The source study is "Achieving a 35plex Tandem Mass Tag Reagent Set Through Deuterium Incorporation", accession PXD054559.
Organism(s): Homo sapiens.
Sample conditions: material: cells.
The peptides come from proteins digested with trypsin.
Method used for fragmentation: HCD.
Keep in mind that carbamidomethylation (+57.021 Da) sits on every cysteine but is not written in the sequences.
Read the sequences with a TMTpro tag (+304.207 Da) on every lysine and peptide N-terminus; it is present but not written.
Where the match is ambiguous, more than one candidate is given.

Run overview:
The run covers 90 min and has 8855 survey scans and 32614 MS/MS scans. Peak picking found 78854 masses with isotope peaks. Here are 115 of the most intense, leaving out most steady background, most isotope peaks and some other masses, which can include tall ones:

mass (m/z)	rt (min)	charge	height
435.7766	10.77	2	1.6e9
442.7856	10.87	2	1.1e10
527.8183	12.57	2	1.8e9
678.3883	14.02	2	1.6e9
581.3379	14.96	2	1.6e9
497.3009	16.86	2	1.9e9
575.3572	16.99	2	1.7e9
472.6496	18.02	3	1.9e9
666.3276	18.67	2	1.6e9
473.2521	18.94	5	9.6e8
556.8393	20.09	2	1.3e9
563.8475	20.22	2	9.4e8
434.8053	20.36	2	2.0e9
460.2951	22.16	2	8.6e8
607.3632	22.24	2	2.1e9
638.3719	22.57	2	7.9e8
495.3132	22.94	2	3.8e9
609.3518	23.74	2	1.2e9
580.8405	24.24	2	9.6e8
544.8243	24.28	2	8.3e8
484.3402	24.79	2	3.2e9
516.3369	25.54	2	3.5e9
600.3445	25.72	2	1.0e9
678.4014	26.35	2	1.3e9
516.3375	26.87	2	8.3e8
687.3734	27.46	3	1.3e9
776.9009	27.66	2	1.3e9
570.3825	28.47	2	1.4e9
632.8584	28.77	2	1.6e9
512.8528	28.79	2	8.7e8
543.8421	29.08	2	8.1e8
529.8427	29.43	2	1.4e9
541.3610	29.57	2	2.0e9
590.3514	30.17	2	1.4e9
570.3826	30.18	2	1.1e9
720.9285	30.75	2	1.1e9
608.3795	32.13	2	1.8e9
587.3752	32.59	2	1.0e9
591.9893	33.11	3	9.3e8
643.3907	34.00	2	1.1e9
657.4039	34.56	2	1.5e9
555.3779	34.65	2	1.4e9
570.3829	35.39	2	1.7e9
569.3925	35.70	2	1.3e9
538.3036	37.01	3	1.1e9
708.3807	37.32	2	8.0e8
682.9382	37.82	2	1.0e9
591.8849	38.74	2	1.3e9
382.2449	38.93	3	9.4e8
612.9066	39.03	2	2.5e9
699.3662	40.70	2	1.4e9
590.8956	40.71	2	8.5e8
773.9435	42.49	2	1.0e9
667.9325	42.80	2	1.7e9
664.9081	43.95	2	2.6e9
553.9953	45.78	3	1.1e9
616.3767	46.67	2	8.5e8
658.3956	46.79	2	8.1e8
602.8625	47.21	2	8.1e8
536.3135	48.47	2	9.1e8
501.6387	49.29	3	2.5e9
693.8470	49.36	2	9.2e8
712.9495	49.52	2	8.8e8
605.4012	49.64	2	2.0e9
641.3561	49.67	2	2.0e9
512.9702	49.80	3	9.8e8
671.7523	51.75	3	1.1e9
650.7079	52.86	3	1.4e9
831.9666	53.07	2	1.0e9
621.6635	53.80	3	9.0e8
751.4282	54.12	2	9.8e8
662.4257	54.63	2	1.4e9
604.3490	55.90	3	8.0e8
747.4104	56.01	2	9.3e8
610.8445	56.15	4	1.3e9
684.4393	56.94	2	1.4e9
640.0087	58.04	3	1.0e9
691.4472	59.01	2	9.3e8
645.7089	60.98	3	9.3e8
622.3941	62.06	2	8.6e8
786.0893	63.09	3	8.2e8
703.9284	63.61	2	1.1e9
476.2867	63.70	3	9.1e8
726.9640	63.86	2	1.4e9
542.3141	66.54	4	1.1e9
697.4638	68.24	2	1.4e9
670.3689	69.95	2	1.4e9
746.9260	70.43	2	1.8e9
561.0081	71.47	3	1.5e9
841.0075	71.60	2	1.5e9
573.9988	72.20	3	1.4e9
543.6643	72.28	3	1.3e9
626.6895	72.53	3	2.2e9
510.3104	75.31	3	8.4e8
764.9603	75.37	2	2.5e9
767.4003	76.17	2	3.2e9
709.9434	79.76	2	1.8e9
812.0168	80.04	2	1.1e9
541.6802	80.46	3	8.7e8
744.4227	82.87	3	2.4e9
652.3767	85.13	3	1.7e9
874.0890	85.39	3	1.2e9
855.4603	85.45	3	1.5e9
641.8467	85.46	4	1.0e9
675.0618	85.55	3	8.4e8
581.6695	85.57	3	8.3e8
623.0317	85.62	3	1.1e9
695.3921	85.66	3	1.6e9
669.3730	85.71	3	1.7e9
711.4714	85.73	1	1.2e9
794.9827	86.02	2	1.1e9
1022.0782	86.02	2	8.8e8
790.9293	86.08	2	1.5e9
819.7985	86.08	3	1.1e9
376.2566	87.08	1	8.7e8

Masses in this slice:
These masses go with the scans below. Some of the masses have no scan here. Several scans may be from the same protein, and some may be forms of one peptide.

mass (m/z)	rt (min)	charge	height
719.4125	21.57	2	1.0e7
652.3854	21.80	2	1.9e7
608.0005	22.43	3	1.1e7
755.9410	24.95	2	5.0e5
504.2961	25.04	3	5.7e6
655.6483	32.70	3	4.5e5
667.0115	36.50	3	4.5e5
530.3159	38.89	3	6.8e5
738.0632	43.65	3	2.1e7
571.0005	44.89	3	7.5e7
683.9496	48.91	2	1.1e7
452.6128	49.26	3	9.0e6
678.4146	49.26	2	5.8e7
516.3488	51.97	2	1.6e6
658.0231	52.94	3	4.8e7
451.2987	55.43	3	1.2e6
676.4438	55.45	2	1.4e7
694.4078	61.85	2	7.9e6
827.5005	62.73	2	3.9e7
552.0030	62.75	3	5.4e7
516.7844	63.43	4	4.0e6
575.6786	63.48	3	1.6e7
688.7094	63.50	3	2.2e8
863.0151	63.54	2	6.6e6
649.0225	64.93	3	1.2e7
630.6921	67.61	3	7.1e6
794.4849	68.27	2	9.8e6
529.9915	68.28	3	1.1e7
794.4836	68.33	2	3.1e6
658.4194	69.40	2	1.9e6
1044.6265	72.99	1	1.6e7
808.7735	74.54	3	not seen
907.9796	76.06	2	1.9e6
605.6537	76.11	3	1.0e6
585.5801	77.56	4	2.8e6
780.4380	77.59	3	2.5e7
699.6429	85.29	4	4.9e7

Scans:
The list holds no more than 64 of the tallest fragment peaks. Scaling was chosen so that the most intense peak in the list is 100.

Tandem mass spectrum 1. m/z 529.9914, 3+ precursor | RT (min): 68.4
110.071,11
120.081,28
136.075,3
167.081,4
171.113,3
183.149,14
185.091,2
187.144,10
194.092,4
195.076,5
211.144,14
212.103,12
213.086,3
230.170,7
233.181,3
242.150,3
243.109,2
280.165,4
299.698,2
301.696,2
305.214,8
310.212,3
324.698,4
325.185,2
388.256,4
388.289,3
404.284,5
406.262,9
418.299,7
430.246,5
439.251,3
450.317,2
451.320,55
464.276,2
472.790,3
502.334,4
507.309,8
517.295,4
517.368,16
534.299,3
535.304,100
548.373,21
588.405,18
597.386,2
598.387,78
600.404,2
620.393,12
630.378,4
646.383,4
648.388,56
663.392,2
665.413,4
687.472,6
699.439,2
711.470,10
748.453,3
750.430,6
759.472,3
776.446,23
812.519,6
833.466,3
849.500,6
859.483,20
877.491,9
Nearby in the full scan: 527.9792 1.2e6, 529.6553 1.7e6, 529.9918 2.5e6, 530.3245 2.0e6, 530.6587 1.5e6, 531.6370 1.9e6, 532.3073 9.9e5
Proposed peptide: TEIQTLFK
Estimated probability: 0.99
Peak annotations:
mz,ion
451.320,y_1
598.387,y_2
299.698,y_2 2+
711.470,y_3
812.519,y_4
406.262,b_1
535.304,b_2
648.388,b_3
776.446,b_4
877.491,b_5
517.295,b_2-H2O
630.378,b_3-H2O
859.483,b_5-H2O
507.309,a_2
620.393,a_3
748.453,a_4
849.500,a_5
242.150,internal-IQ
120.081,imm. F
305.214,tag ion

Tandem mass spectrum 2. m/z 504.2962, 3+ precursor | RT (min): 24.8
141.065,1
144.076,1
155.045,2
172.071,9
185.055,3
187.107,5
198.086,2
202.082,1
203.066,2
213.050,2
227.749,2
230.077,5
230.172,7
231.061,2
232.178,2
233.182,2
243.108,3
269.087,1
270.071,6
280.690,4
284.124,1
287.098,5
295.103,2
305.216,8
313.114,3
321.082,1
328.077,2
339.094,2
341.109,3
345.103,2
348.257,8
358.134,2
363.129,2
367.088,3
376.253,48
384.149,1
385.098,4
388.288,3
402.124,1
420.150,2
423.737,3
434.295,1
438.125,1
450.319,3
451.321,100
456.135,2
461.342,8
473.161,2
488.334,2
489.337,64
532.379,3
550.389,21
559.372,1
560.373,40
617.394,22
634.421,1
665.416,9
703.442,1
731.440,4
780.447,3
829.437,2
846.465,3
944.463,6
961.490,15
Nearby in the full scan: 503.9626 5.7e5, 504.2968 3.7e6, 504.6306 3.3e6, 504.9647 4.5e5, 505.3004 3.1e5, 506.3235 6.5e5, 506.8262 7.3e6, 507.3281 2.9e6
Proposed peptide: AIAGNDDVK
Estimated probability: 0.99
Peak annotations:
mz,ion
451.321,y_1
550.389,y_2
665.416,y_3
780.447,y_4
376.253,b_1
489.337,b_2
560.373,b_3
617.394,b_4
731.440,b_5
846.465,b_6
961.490,b_7
434.295,y_1-NH3
829.437,b_6-NH3
944.463,b_7-NH3
348.257,a_1
461.342,a_2
532.379,a_3
703.442,a_5
144.076,internal-GN-CO
172.071,internal-GN
202.082,internal-ND-CO
203.066,internal-DD-CO
230.077,internal-ND
231.061,internal-DD
243.108,internal-AGN
287.098,internal-GND
345.103,internal-NDD
358.134,internal-AGND
402.124,internal-GNDD
305.216,tag ion

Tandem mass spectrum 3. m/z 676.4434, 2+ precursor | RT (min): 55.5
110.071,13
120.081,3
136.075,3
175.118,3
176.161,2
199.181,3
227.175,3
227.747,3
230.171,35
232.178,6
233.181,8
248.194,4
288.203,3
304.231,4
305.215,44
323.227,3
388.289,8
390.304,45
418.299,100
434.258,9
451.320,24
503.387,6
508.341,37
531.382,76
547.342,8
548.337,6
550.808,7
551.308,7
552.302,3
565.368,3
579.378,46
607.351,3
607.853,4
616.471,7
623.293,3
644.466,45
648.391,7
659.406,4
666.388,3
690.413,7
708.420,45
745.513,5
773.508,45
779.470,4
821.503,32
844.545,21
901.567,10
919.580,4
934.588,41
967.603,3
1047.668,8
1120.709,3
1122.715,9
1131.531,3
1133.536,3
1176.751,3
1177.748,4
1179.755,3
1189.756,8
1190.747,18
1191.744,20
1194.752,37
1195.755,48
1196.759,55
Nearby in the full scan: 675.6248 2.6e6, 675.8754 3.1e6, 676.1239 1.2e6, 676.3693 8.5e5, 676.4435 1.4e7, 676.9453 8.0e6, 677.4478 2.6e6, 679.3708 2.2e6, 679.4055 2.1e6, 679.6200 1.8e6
Proposed peptide: ILIEAGK
Estimated probability: 0.99
Peak annotations:
mz,ion
451.320,y_1
508.341,y_2
579.378,y_3
708.420,y_4
821.503,y_5
934.588,y_6
418.299,b_1
531.382,b_2
644.466,b_3
773.508,b_4
844.545,b_5
901.567,b_6
690.413,y_4-H2O
390.304,a_1
503.387,a_2
616.471,a_3
745.513,a_4
199.181,internal-LI-CO
227.175,internal-LI
305.215,tag ion

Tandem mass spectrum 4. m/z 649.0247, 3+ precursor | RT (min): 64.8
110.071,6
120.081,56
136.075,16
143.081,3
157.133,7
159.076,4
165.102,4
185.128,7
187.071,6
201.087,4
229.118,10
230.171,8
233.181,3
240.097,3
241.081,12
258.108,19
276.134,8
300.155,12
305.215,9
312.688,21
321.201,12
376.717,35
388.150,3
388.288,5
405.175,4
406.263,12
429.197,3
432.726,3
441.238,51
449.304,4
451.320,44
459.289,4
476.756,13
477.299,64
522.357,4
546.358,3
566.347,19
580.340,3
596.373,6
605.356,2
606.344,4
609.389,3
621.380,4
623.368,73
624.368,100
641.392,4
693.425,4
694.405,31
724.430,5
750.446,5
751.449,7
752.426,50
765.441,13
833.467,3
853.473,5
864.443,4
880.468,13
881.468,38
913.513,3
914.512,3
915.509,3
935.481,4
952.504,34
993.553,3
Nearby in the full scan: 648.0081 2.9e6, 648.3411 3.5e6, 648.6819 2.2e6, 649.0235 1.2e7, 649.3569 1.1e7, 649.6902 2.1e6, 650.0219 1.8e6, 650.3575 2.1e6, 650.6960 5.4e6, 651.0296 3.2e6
Proposed peptide: TAFQEALDAAGDK
Estimated probability: 0.99
Peak annotations:
mz,ion
451.320,y_1
566.347,y_2
623.368,y_3
694.405,y_4
765.441,y_5
880.468,y_6
993.553,y_7
441.238,y_10 3+
406.263,b_1
477.299,b_2
624.368,b_3
752.426,b_4
881.468,b_5
952.504,b_6
605.356,y_3-H2O
606.344,y_3-NH3
459.289,b_2-H2O
864.443,b_5-NH3
935.481,b_6-NH3
449.304,a_2
596.373,a_3
724.430,a_4
853.473,a_5
143.081,internal-AA
157.133,internal-AL-CO
159.076,internal-DA-CO
185.128,internal-AL
187.071,internal-DA
201.087,internal-EA
229.118,internal-LD
240.097,internal-QE-H2O
258.108,internal-QE
276.134,internal-FQ
300.155,internal-ALD
405.175,internal-FQE
429.197,internal-EALD
120.081,imm. F
305.215,tag ion
Another precursor seems to contribute: IGAFGYMECSAK [z=3] - y_2 522.357, b_3 546.358, y_3 609.389, b_4 693.425, b_5 750.446, b_6 913.513

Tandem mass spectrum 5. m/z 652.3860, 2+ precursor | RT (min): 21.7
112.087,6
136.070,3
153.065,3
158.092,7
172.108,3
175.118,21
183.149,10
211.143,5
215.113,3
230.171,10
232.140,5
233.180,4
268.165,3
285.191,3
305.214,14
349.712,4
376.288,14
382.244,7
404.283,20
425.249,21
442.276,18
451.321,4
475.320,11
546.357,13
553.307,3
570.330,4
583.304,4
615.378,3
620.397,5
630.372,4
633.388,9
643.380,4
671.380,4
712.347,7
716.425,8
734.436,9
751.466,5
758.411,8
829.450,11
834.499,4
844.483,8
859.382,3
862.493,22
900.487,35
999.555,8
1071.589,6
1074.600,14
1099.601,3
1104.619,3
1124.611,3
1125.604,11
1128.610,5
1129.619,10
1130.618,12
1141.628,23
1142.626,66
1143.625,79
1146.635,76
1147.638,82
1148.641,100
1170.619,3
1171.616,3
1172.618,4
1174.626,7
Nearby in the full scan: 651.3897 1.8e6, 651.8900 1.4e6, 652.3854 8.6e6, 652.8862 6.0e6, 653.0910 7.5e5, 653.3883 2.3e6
Proposed peptide: VAASTQPLGR
Estimated probability: 0.99
Peak annotations:
mz,ion
175.118,y_1
232.140,y_2
442.276,y_4
570.330,y_5
671.380,y_6
758.411,y_7
829.450,y_8
900.487,y_9
404.283,b_1
475.320,b_2
546.357,b_3
633.388,b_4
734.436,b_5
862.493,b_6
158.092,y_1-NH3
215.113,y_2-NH3
425.249,y_4-NH3
553.307,y_5-NH3
615.378,b_4-H2O
716.425,b_5-H2O
844.483,b_6-H2O
376.288,a_1
834.499,a_6
643.380,precursor-H2O 2+
268.165,internal-PLG
112.087,imm. R-NH3
305.214,tag ion

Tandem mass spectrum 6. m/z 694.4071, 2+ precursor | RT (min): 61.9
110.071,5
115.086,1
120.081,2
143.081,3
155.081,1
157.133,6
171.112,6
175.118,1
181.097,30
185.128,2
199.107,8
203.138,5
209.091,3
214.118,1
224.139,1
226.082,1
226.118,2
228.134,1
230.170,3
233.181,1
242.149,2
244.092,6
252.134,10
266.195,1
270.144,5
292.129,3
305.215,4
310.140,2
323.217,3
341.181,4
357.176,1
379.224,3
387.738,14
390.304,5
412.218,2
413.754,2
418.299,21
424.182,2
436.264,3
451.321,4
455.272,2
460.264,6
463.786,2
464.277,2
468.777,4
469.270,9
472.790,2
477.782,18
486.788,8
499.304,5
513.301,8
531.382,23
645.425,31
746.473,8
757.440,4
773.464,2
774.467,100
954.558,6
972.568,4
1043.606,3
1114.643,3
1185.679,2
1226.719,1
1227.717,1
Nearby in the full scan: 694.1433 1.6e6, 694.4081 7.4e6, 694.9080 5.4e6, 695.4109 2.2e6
Proposed peptide: IINEPTAAAIA
Estimated probability: 0.99
Peak annotations:
mz,ion
203.138,y_2
418.299,b_1
531.382,b_2
645.425,b_3
774.467,b_4
972.568,b_6
1043.606,b_7
1114.643,b_8
1185.679,b_9
185.128,y_2-H2O
757.440,b_4-NH3
954.558,b_6-H2O
390.304,a_1
746.473,a_4
115.086,internal-AA-CO
143.081,internal-AA
171.112,internal-PT-CO
181.097,internal-PT-H2O
199.107,internal-PT
214.118,internal-AAA
226.082,internal-NE-H2O
228.134,internal-IN
244.092,internal-NE
252.134,internal-PTA-H2O
270.144,internal-PTA
341.181,internal-PTAA
357.176,internal-INE
412.218,internal-PTAAA
305.215,tag ion

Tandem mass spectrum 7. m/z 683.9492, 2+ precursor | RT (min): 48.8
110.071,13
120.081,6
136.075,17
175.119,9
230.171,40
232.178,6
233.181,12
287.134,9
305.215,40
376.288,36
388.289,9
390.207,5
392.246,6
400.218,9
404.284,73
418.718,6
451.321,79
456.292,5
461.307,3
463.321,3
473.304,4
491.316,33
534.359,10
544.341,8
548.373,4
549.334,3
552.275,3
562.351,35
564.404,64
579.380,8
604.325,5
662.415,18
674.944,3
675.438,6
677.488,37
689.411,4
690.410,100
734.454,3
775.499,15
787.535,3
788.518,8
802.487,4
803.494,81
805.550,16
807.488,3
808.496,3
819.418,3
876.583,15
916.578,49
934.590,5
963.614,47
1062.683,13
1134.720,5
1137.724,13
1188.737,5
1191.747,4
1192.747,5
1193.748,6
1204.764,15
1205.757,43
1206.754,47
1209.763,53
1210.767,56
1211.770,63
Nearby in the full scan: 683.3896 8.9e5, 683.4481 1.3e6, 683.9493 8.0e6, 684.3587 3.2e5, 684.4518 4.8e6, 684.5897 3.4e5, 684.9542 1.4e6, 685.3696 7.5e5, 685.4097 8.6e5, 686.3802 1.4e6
Proposed peptide: VSAQILK
Estimated probability: 0.99
Peak annotations:
mz,ion
451.321,y_1
564.404,y_2
677.488,y_3
805.550,y_4
876.583,y_5
963.614,y_6
404.284,b_1
491.316,b_2
562.351,b_3
690.410,b_4
803.494,b_5
916.578,b_6
787.535,y_4-H2O
788.518,y_4-NH3
473.304,b_2-H2O
544.341,b_3-H2O
376.288,a_1
463.321,a_2
534.359,a_3
662.415,a_4
775.499,a_5
674.944,precursor-H2O 2+
675.438,precursor-NH3 2+
287.134,internal-SAQ
400.218,internal-SAQI
305.215,tag ion

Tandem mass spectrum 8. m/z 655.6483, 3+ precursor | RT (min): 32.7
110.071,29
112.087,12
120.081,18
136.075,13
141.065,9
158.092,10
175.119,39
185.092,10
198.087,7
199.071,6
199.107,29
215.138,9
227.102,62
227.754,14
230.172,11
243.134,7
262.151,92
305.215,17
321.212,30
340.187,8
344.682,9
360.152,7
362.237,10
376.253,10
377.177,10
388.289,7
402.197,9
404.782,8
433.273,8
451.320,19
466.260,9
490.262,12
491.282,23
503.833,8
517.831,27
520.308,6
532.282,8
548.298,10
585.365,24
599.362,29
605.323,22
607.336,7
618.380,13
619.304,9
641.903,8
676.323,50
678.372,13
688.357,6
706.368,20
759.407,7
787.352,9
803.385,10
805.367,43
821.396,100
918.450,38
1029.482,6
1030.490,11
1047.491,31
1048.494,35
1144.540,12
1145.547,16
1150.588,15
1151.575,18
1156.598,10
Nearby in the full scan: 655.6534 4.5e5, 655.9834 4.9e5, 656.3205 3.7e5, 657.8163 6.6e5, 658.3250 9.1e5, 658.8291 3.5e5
Proposed peptide: GEGGTDPELEGELDSR
Estimated probability: 0.99
Peak annotations:
mz,ion
175.119,y_1
262.151,y_2
377.177,y_3
490.262,y_4
619.304,y_5
676.323,y_6
805.367,y_7
1144.540,y_10
362.237,b_1
491.282,b_2
548.298,b_3
605.323,b_4
706.368,b_5
821.396,b_6
918.450,b_7
1047.491,b_8
158.092,y_1-NH3
360.152,y_3-NH3
787.352,y_7-H2O
688.357,b_5-H2O
803.385,b_6-H2O
1029.482,b_8-H2O
520.308,a_3
678.372,a_5
199.107,internal-PE-CO
215.138,internal-EL-CO
227.102,internal-PE
243.134,internal-EL
340.187,internal-PEL
112.087,imm. R-NH3
305.215,tag ion
1048.494,b_8 isotope
1145.547,y_10 isotope

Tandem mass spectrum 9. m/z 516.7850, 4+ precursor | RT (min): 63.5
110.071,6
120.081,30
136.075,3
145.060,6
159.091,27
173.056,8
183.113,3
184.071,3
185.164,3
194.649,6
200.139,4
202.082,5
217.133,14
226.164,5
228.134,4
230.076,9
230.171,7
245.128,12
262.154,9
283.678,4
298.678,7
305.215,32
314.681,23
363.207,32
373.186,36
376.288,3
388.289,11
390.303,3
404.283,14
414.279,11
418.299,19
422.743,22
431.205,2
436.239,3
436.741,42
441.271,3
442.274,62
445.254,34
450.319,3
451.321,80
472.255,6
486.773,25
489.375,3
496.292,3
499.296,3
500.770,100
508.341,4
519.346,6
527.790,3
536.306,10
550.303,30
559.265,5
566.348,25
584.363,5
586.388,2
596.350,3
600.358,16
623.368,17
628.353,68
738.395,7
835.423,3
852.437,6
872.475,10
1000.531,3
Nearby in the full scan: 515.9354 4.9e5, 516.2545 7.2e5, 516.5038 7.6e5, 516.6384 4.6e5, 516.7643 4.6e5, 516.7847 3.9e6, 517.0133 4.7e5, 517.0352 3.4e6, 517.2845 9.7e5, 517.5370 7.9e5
Proposed peptide: HWPFQVINDGDK
Estimated probability: 0.99
Peak annotations:
mz,ion
451.321,y_1
226.164,y_1 2+
566.348,y_2
283.678,y_2 2+
623.368,y_3
738.395,y_4
852.437,y_5
442.274,b_1
628.353,b_2
314.681,b_2 2+
363.207,b_3 2+
872.475,b_4
436.741,b_4 2+
1000.531,b_5
500.770,b_5 2+
550.303,b_6 2+
414.279,a_1
600.358,a_2
145.060,internal-DG-CO
173.056,internal-DG
200.139,internal-QV-CO
202.082,internal-ND-CO
217.133,internal-PF-CO
228.134,internal-QV
230.076,internal-ND
245.128,internal-PF
373.186,internal-PFQ
431.205,internal-WPF
472.255,internal-PFQV
559.265,internal-WPFQ
110.071,imm. H
120.081,imm. F
159.091,imm. W
305.215,tag ion

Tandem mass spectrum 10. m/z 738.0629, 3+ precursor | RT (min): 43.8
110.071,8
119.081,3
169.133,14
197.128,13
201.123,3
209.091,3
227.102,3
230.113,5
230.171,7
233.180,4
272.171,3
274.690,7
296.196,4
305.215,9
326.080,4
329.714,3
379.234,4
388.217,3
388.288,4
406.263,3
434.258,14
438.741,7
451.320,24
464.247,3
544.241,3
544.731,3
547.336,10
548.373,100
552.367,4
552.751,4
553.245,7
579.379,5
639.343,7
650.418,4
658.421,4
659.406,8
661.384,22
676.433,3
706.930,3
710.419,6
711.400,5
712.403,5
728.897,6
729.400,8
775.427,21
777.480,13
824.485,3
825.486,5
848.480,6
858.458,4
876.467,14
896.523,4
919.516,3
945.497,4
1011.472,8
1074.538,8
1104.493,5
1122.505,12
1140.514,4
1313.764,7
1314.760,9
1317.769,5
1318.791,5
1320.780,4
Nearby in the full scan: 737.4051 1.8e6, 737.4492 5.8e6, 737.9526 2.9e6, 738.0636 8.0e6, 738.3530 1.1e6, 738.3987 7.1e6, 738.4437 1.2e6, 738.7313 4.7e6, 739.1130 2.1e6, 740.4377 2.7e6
Proposed peptide: no peptide assigned

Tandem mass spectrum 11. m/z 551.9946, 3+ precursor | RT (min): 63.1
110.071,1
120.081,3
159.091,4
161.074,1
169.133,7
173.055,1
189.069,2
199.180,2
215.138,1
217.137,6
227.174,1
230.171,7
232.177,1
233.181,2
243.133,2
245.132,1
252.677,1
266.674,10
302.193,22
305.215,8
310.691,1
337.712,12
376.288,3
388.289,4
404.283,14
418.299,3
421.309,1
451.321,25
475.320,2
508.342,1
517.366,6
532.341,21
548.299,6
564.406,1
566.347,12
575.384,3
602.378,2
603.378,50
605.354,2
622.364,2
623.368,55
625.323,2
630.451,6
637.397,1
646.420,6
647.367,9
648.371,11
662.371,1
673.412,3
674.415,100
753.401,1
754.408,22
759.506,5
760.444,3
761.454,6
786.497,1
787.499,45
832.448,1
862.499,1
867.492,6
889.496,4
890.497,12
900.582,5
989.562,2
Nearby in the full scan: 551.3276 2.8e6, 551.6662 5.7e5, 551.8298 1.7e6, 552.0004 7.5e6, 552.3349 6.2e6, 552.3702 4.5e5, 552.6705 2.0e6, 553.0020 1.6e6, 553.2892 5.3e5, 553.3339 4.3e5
Proposed peptide: VQAAILMGDK
Estimated probability: 0.90
Peak annotations:
mz,ion
451.321,y_1
566.347,y_2
623.368,y_3
754.408,y_4
867.492,y_5
404.283,b_1
532.341,b_2
603.378,b_3
674.415,b_4
787.499,b_5
900.582,b_6
605.354,y_3-H2O
376.288,a_1
575.384,a_3
646.420,a_4
759.506,a_5
161.074,internal-MG-CO
173.055,internal-GD
189.069,internal-MG
199.180,internal-IL-CO
217.137,internal-LM-CO
227.174,internal-IL
245.132,internal-LM
305.215,tag ion

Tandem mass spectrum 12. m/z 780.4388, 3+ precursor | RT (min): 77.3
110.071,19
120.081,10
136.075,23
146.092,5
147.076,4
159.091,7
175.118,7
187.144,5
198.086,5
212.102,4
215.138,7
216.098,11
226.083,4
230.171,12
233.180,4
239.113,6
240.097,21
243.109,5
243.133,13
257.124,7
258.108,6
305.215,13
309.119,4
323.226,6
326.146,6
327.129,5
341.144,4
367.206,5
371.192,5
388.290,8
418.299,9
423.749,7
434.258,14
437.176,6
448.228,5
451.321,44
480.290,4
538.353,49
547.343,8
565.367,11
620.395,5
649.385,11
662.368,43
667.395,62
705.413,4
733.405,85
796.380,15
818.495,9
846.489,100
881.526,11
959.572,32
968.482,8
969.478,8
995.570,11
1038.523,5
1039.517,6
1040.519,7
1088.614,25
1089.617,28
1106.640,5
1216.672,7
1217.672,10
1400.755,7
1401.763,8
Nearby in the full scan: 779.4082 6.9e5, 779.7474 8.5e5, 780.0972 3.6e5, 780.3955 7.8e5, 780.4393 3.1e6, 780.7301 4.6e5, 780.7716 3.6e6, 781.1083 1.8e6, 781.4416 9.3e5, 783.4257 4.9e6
Proposed peptide: ELDALLEQQNTIESK
Estimated probability: 0.99
Peak annotations:
mz,ion
451.321,y_1
538.353,y_2
667.395,y_3
881.526,y_5
995.570,y_6
434.258,b_1
547.343,b_2
662.368,b_3
733.405,b_4
846.489,b_5
959.572,b_6
1088.614,b_7
1216.672,b_8
649.385,y_3-H2O
705.413,a_4
818.495,a_5
187.144,internal-TI-CO
198.086,internal-NT-H2O
215.138,internal-TI
216.098,internal-NT
240.097,internal-EQ-H2O
243.109,internal-QN
243.133,internal-LE
257.124,internal-QQ
258.108,internal-EQ
371.192,internal-LEQ
305.215,tag ion
1089.617,b_7 isotope
1217.672,b_8 isotope

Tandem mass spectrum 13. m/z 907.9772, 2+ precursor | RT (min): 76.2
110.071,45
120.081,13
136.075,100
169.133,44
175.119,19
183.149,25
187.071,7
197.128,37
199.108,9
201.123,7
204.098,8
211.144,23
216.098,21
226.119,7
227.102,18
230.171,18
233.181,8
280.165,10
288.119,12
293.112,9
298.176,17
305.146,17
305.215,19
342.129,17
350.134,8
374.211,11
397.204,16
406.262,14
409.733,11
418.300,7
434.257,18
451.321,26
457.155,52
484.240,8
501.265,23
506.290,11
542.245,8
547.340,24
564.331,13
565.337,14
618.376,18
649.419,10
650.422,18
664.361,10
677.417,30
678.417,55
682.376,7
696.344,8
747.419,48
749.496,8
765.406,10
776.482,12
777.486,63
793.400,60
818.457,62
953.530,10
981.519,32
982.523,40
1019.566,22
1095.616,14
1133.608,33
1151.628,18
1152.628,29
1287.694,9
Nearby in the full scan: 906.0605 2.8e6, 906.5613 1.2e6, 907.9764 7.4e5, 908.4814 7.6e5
Proposed peptide: EIAEAYLGYPVTNA
Estimated probability: 0.99
Peak annotations:
mz,ion
204.098,y_2
305.146,y_3
501.265,y_5
434.257,b_1
547.340,b_2
618.376,b_3
747.419,b_4
818.457,b_5
981.519,b_6
1151.628,b_8
187.071,y_2-NH3
288.119,y_3-NH3
484.240,y_5-NH3
1133.608,b_8-H2O
406.262,a_1
953.530,a_6
280.165,internal-PVT-H2O
298.176,internal-PVT
136.075,imm. Y
305.215,tag ion

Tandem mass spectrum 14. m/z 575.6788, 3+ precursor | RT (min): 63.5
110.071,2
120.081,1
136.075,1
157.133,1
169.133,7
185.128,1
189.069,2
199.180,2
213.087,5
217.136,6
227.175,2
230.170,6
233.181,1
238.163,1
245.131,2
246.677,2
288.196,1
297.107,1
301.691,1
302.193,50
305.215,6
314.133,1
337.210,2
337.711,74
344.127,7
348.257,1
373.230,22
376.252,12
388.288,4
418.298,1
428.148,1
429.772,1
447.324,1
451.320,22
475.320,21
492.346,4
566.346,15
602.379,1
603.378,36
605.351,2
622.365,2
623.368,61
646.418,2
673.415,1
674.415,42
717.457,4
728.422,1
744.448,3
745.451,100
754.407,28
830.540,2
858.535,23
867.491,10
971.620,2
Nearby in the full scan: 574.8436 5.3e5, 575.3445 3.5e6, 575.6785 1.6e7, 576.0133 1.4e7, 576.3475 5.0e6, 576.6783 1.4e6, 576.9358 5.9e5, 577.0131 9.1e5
Compared with scan 11, this peptide measures about 71.05 Da heavier. Recurring here: scan 11's y_1, y_2, y_3, y_4 and y_5. Shifted by that mass: that scan's b_3 to 674.415 (b_4 here), b_4 to 745.451 (b_5 here), b_5 to 858.535 (b_6 here), b_6 to 971.620 (b_7 here).
Proposed peptide: AVQAAILMGDK
Estimated probability: 0.99
Peak annotations:
mz,ion
451.320,y_1
566.346,y_2
623.368,y_3
754.407,y_4
867.491,y_5
376.252,b_1
475.320,b_2
603.378,b_3
674.415,b_4
745.451,b_5
858.535,b_6
971.620,b_7
728.422,b_5-NH3
348.257,a_1
447.324,a_2
646.418,a_4
717.457,a_5
830.540,a_6
157.133,internal-AI-CO
185.128,internal-AI
189.069,internal-MG
199.180,internal-IL-CO
217.136,internal-LM-CO
227.175,internal-IL
245.131,internal-LM
305.215,tag ion

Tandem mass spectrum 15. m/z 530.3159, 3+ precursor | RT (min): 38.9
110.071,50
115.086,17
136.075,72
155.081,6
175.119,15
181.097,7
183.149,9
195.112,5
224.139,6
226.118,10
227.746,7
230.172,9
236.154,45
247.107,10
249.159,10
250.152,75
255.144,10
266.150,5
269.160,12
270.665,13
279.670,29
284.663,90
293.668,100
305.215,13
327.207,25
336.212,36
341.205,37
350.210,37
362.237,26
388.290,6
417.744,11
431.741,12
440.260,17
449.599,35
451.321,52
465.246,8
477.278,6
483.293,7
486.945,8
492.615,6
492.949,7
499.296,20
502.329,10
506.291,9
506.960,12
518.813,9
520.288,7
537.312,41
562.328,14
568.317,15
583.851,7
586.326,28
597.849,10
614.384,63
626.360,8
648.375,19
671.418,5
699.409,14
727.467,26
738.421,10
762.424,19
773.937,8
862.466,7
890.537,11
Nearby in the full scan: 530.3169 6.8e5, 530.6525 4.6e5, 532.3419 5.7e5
Proposed peptide: GHSLYLYK
Estimated probability: 0.99
Peak annotations:
mz,ion
451.321,y_1
614.384,y_2
727.467,y_3
890.537,y_4
362.237,b_1
499.296,b_2
250.152,b_2 2+
586.326,b_3
293.668,b_3 2+
699.409,b_4
350.210,b_4 2+
431.741,b_5 2+
537.312,y_6-NH3 2+
568.317,b_3-H2O
284.663,b_3-H2O 2+
341.205,b_4-H2O 2+
671.418,a_4
110.071,imm. H
136.075,imm. Y
305.215,tag ion

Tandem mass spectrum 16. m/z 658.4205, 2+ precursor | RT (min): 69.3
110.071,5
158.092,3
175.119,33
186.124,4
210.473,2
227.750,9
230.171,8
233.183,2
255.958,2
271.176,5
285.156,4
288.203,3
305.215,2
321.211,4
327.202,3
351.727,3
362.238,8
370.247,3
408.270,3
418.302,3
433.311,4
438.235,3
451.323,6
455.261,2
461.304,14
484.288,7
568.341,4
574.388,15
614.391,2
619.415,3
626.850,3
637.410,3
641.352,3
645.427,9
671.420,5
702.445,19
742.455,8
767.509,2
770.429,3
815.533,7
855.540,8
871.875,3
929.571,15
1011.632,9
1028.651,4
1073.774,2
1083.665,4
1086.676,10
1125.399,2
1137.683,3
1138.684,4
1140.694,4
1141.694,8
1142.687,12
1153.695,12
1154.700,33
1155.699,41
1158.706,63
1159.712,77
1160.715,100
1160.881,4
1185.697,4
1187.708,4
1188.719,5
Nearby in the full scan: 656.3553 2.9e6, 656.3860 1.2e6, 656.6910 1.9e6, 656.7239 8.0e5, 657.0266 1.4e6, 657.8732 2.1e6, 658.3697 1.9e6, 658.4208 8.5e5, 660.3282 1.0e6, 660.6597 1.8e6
Proposed peptide: GVIAGLNVLR
Estimated probability: 0.99
Peak annotations:
mz,ion
175.119,y_1
288.203,y_2
614.391,y_5
671.420,y_6
742.455,y_7
855.540,y_8
362.238,b_1
461.304,b_2
574.388,b_3
645.427,b_4
702.445,b_5
815.533,b_6
929.571,b_7
1028.651,b_8
158.092,y_1-NH3
271.176,y_2-NH3
370.247,y_3-NH3
484.288,y_4-NH3
433.311,a_2
285.156,internal-GLN
327.202,internal-LNV
305.215,tag ion

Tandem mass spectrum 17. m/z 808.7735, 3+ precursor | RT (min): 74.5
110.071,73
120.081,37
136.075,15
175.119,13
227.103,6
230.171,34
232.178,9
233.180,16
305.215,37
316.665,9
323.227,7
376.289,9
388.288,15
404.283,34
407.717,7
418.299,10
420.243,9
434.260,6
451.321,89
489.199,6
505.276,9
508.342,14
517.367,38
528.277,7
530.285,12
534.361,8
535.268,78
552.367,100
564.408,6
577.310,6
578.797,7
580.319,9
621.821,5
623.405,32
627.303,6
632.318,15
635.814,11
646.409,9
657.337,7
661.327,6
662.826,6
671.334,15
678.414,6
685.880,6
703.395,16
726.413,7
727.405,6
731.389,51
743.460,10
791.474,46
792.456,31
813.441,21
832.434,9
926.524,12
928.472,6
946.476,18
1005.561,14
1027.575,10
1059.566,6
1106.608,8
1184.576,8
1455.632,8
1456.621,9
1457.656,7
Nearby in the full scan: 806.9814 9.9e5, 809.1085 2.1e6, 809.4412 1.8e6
Proposed peptide: VLPEFDTPGHTLSW[+31.9898]GK
Estimated probability: 0.90
Peak annotations:
mz,ion
451.321,y_1
508.342,y_2
726.413,y_3
813.441,y_4
926.524,y_5
1027.575,y_6
404.283,b_1
517.367,b_2
743.460,b_4
1005.561,b_6
1106.608,b_7
832.434,y_12-H2O 2+
376.289,a_1
489.199,internal-PEFD
110.071,imm. H
120.081,imm. F
305.215,tag ion

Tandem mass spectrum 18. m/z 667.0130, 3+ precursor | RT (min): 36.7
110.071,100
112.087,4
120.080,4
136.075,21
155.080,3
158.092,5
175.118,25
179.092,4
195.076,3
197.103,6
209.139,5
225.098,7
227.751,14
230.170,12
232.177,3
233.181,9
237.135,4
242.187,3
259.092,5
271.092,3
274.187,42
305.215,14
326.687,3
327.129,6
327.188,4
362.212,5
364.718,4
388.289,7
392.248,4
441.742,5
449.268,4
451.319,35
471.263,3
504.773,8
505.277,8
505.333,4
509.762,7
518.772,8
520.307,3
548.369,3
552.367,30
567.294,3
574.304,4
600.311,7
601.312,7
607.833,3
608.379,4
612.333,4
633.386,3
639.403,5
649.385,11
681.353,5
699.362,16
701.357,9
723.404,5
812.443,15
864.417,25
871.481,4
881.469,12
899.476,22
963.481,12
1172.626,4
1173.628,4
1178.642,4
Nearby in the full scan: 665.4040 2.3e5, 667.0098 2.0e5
Proposed peptide: GSYSLSHVYTPNDVR
Estimated probability: 0.99
Peak annotations:
mz,ion
175.118,y_1
274.187,y_2
600.311,y_5
701.357,y_6
864.417,y_7
963.481,y_8
449.268,b_2
612.333,b_3
699.362,b_4
812.443,b_5
899.476,b_6
518.772,b_7 2+
158.092,y_1-NH3
681.353,b_4-H2O
881.469,b_6-H2O
509.762,b_7-H2O 2+
871.481,a_6
197.103,internal-SH-CO
209.139,internal-HV-CO
225.098,internal-SH
237.135,internal-HV
327.129,internal-PND
110.071,imm. H
112.087,imm. R-NH3
136.075,imm. Y
305.215,tag ion

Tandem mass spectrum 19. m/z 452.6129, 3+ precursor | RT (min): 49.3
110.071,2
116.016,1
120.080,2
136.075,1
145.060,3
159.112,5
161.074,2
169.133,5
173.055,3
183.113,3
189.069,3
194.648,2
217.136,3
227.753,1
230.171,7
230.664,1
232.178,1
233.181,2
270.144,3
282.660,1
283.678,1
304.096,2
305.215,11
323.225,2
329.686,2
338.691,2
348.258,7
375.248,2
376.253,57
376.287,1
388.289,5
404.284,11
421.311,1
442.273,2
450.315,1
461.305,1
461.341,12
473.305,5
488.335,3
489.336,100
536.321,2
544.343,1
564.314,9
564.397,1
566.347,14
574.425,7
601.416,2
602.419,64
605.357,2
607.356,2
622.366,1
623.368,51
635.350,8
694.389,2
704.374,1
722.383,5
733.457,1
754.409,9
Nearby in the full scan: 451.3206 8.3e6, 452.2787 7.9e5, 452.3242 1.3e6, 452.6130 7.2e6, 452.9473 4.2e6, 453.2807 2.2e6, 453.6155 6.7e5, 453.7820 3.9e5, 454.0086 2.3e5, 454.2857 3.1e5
Compared with scan 11, the neutral mass is about 298.15 Da lighter. Shared peaks include scan 11's y_2, y_3 and y_4.
Proposed peptide: AILMGDK
Estimated probability: 0.90
Peak annotations:
mz,ion
566.347,y_2
283.678,y_2 2+
623.368,y_3
754.409,y_4
376.253,b_1
489.336,b_2
602.419,b_3
733.457,b_4
605.357,y_3-H2O
348.258,a_1
461.341,a_2
574.425,a_3
145.060,internal-GD-CO
161.074,internal-MG-CO
173.055,internal-GD
189.069,internal-MG
304.096,internal-MGD
305.215,tag ion

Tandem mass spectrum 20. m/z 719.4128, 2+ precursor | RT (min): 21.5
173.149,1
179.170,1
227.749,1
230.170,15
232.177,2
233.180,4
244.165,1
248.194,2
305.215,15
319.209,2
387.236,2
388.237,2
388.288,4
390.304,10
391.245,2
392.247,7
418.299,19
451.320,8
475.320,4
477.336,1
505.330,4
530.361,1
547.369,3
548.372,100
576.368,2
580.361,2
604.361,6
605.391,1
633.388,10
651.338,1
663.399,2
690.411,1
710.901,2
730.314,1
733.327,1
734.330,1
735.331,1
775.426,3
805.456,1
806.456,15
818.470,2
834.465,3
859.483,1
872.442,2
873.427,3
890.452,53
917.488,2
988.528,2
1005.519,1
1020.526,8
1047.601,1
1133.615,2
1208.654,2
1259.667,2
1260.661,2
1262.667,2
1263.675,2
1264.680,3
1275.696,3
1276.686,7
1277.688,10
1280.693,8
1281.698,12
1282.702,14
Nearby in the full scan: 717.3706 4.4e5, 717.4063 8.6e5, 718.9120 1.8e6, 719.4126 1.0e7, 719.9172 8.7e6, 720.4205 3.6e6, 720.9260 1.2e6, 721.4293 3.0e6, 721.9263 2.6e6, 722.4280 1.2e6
Proposed peptide: IGENGDPK
Estimated probability: 0.99
Peak annotations:
mz,ion
451.320,y_1
548.372,y_2
663.399,y_3
834.465,y_5
1020.526,y_7
418.299,b_1
475.320,b_2
604.361,b_3
775.426,b_5
890.452,b_6
530.361,y_2-H2O
872.442,b_6-H2O
873.427,b_6-NH3
390.304,a_1
576.368,a_3
710.901,precursor-NH3 2+
305.215,tag ion

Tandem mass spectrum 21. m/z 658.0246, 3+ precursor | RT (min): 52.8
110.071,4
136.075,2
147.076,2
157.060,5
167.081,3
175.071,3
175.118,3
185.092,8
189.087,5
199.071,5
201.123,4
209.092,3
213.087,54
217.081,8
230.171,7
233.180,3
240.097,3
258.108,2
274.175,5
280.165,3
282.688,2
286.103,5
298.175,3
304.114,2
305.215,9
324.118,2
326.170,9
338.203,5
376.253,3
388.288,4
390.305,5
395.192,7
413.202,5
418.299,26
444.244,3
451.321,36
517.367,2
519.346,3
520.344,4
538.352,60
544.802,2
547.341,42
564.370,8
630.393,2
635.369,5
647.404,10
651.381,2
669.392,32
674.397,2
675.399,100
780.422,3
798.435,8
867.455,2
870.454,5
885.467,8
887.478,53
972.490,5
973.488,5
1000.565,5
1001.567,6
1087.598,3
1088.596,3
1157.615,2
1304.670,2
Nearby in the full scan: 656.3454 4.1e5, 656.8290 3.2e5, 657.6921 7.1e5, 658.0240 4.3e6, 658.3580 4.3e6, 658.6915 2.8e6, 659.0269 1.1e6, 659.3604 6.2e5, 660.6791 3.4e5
Proposed peptide: LEQPDLSSEMSK
Estimated probability: 0.99
Peak annotations:
mz,ion
451.321,y_1
538.352,y_2
669.392,y_3
798.435,y_4
885.467,y_5
972.490,y_6
418.299,b_1
547.341,b_2
675.399,b_3
887.478,b_5
1000.565,b_6
1087.598,b_7
520.344,y_2-H2O
651.381,y_3-H2O
780.422,y_4-H2O
867.455,y_5-H2O
870.454,b_5-NH3
390.305,a_1
519.346,a_2
647.404,a_3
147.076,internal-SS-CO
157.060,internal-SS-H2O
175.071,internal-SS
185.092,internal-PD-CO
189.087,internal-SE-CO
199.071,internal-SE-H2O
201.123,internal-LS
213.087,internal-PD
217.081,internal-SE
240.097,internal-EQ-H2O
258.108,internal-EQ
286.103,internal-SSE-H2O
304.114,internal-SSE
326.170,internal-PDL
413.202,internal-PDLS
305.215,tag ion
973.488,y_6 isotope
1001.567,b_6 isotope
1088.596,b_7 isotope

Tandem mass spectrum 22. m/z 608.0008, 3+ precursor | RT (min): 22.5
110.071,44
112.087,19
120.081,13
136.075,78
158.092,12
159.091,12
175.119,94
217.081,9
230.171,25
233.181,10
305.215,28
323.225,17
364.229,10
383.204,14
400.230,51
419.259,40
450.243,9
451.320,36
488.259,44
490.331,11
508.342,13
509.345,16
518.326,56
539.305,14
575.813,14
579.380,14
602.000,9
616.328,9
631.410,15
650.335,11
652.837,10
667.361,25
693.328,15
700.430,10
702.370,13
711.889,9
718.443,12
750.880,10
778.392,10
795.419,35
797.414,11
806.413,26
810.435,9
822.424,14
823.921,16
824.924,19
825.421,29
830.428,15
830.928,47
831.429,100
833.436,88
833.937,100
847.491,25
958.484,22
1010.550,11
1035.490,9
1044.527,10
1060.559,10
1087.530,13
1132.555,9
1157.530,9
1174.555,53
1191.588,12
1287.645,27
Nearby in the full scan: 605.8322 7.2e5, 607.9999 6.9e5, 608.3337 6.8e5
Proposed peptide: NVLSEYQQRPQR
Estimated probability: 0.99
Peak annotations:
mz,ion
175.119,y_1
400.230,y_3
488.259,y_7 2+
1191.588,y_9
652.837,y_10 2+
702.370,y_11 2+
419.259,b_1
518.326,b_2
631.410,b_3
718.443,b_4
847.491,b_5
1010.550,b_6
711.889,b_9 2+
158.092,y_1-NH3
383.204,y_3-NH3
539.305,y_4-NH3
667.361,y_5-NH3
795.419,y_6-NH3
958.484,y_7-NH3
1087.530,y_8-NH3
1174.555,y_9-NH3
1287.645,y_10-NH3
700.430,b_4-H2O
490.331,a_2
602.000,precursor-H2O 3+
217.081,internal-SE
112.087,imm. R-NH3
136.075,imm. Y
305.215,tag ion

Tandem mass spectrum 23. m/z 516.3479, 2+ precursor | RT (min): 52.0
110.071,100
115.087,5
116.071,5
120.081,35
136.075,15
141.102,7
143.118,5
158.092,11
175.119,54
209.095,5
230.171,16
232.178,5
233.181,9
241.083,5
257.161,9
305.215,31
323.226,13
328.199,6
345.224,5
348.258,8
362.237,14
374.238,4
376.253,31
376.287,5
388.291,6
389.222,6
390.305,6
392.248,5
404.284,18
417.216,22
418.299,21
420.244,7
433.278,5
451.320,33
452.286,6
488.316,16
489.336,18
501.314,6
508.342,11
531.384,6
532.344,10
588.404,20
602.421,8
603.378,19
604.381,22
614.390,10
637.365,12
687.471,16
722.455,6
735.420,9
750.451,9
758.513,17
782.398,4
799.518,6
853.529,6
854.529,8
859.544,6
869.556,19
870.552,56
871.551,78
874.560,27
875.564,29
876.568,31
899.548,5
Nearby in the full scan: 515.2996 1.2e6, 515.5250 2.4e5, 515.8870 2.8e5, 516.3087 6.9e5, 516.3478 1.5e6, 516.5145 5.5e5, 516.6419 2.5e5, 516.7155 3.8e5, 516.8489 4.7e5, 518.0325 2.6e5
Proposed peptide: LLGVAVR
Estimated probability: 0.75
Other possibilities: other - 0.25
Peak annotations:
mz,ion
175.119,y_1
345.224,y_3
501.314,y_5
418.299,b_1
531.384,b_2
588.404,b_3
687.471,b_4
758.513,b_5
158.092,y_1-NH3
257.161,y_2-NH3
328.199,y_3-NH3
390.305,a_1
305.215,tag ion

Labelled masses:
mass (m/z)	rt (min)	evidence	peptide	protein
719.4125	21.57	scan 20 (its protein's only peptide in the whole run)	IGENGDPK	RWDD4 (rests on one peptide)
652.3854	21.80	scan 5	VAASTQPLGR	RNF214
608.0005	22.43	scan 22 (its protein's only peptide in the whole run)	NVLSEYQQRPQR	UPP1 (rests on one peptide)
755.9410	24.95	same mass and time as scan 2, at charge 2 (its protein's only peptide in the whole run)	AIAGNDDVK	ARMC6 (rests on one peptide)
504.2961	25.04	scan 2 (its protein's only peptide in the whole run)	AIAGNDDVK	ARMC6 (rests on one peptide)
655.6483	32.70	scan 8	GEGGTDPELEGELDSR	ANAPC2
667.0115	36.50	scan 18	GSYSLSHVYTPNDVR	HEXB
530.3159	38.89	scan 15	GHSLYLYK	ARHGAP21
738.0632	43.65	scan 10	unassigned	-
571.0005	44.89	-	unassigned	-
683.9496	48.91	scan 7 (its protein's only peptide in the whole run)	VSAQILK	DIAPH2 (rests on one peptide)
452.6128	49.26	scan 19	AILMGDK	HSPA1A (or a close relative)
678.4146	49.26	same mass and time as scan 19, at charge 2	AILMGDK	HSPA1A (or a close relative)
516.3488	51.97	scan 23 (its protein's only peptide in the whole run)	LLGVAVR (uncertain)	WSCD2 (or a close relative), if the peptide is right (rests on one peptide)
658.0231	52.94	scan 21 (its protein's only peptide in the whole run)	LEQPDLSSEMSK	GTF3C2 (rests on one peptide)
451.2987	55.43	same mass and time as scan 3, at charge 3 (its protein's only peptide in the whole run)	ILIEAGK	CLCC1 (rests on one peptide)
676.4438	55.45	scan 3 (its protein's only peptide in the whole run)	ILIEAGK	CLCC1 (rests on one peptide)
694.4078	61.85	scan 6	IINEPTAAAIA	HSPA1A (or a close relative)
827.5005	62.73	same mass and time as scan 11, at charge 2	VQAAILMGDK	HSPA1A (or a close relative)
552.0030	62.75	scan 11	VQAAILMGDK	HSPA1A (or a close relative)
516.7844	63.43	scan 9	HWPFQVINDGDK	HSPA1A
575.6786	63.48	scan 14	AVQAAILMGDK	HSPA1A (or a close relative)
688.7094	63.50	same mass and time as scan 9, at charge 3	HWPFQVINDGDK	HSPA1A
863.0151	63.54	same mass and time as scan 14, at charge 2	AVQAAILMGDK	HSPA1A (or a close relative)
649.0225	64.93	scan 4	TAFQEALDAAGDK	TXN
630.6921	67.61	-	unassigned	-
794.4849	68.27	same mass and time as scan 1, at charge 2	TEIQTLFK	ARFGAP2
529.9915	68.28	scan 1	TEIQTLFK	ARFGAP2
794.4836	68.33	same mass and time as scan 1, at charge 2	TEIQTLFK	ARFGAP2
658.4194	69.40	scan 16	GVIAGLNVLR	HSPA1A (or a close relative)
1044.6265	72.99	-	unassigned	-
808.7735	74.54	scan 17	VLPEFDTPGHTLSW[+31.9898]GK	HEXB
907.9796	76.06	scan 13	EIAEAYLGYPVTNA	HSPA1A
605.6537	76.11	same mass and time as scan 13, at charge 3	EIAEAYLGYPVTNA	HSPA1A
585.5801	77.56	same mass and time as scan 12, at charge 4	ELDALLEQQNTIESK	COG4
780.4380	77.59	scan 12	ELDALLEQQNTIESK	COG4
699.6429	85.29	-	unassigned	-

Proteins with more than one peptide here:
- Scans 6, 9, 11, 13, 14, 16 and 19: 7 peptides of Heat shock 70 kDa protein 1A (HSPA1A, P0DMV8). These scans cover residues 89-100, 129-142, 162-182 and 374-384 of its 641 residues. 5 of the peptides could also come from a close relative.
- Scans 17 and 18: 2 peptides of Beta-hexosaminidase subunit beta (HEXB, P07686). These scans cover residues 258-272 and 285-300 of its 556 residues.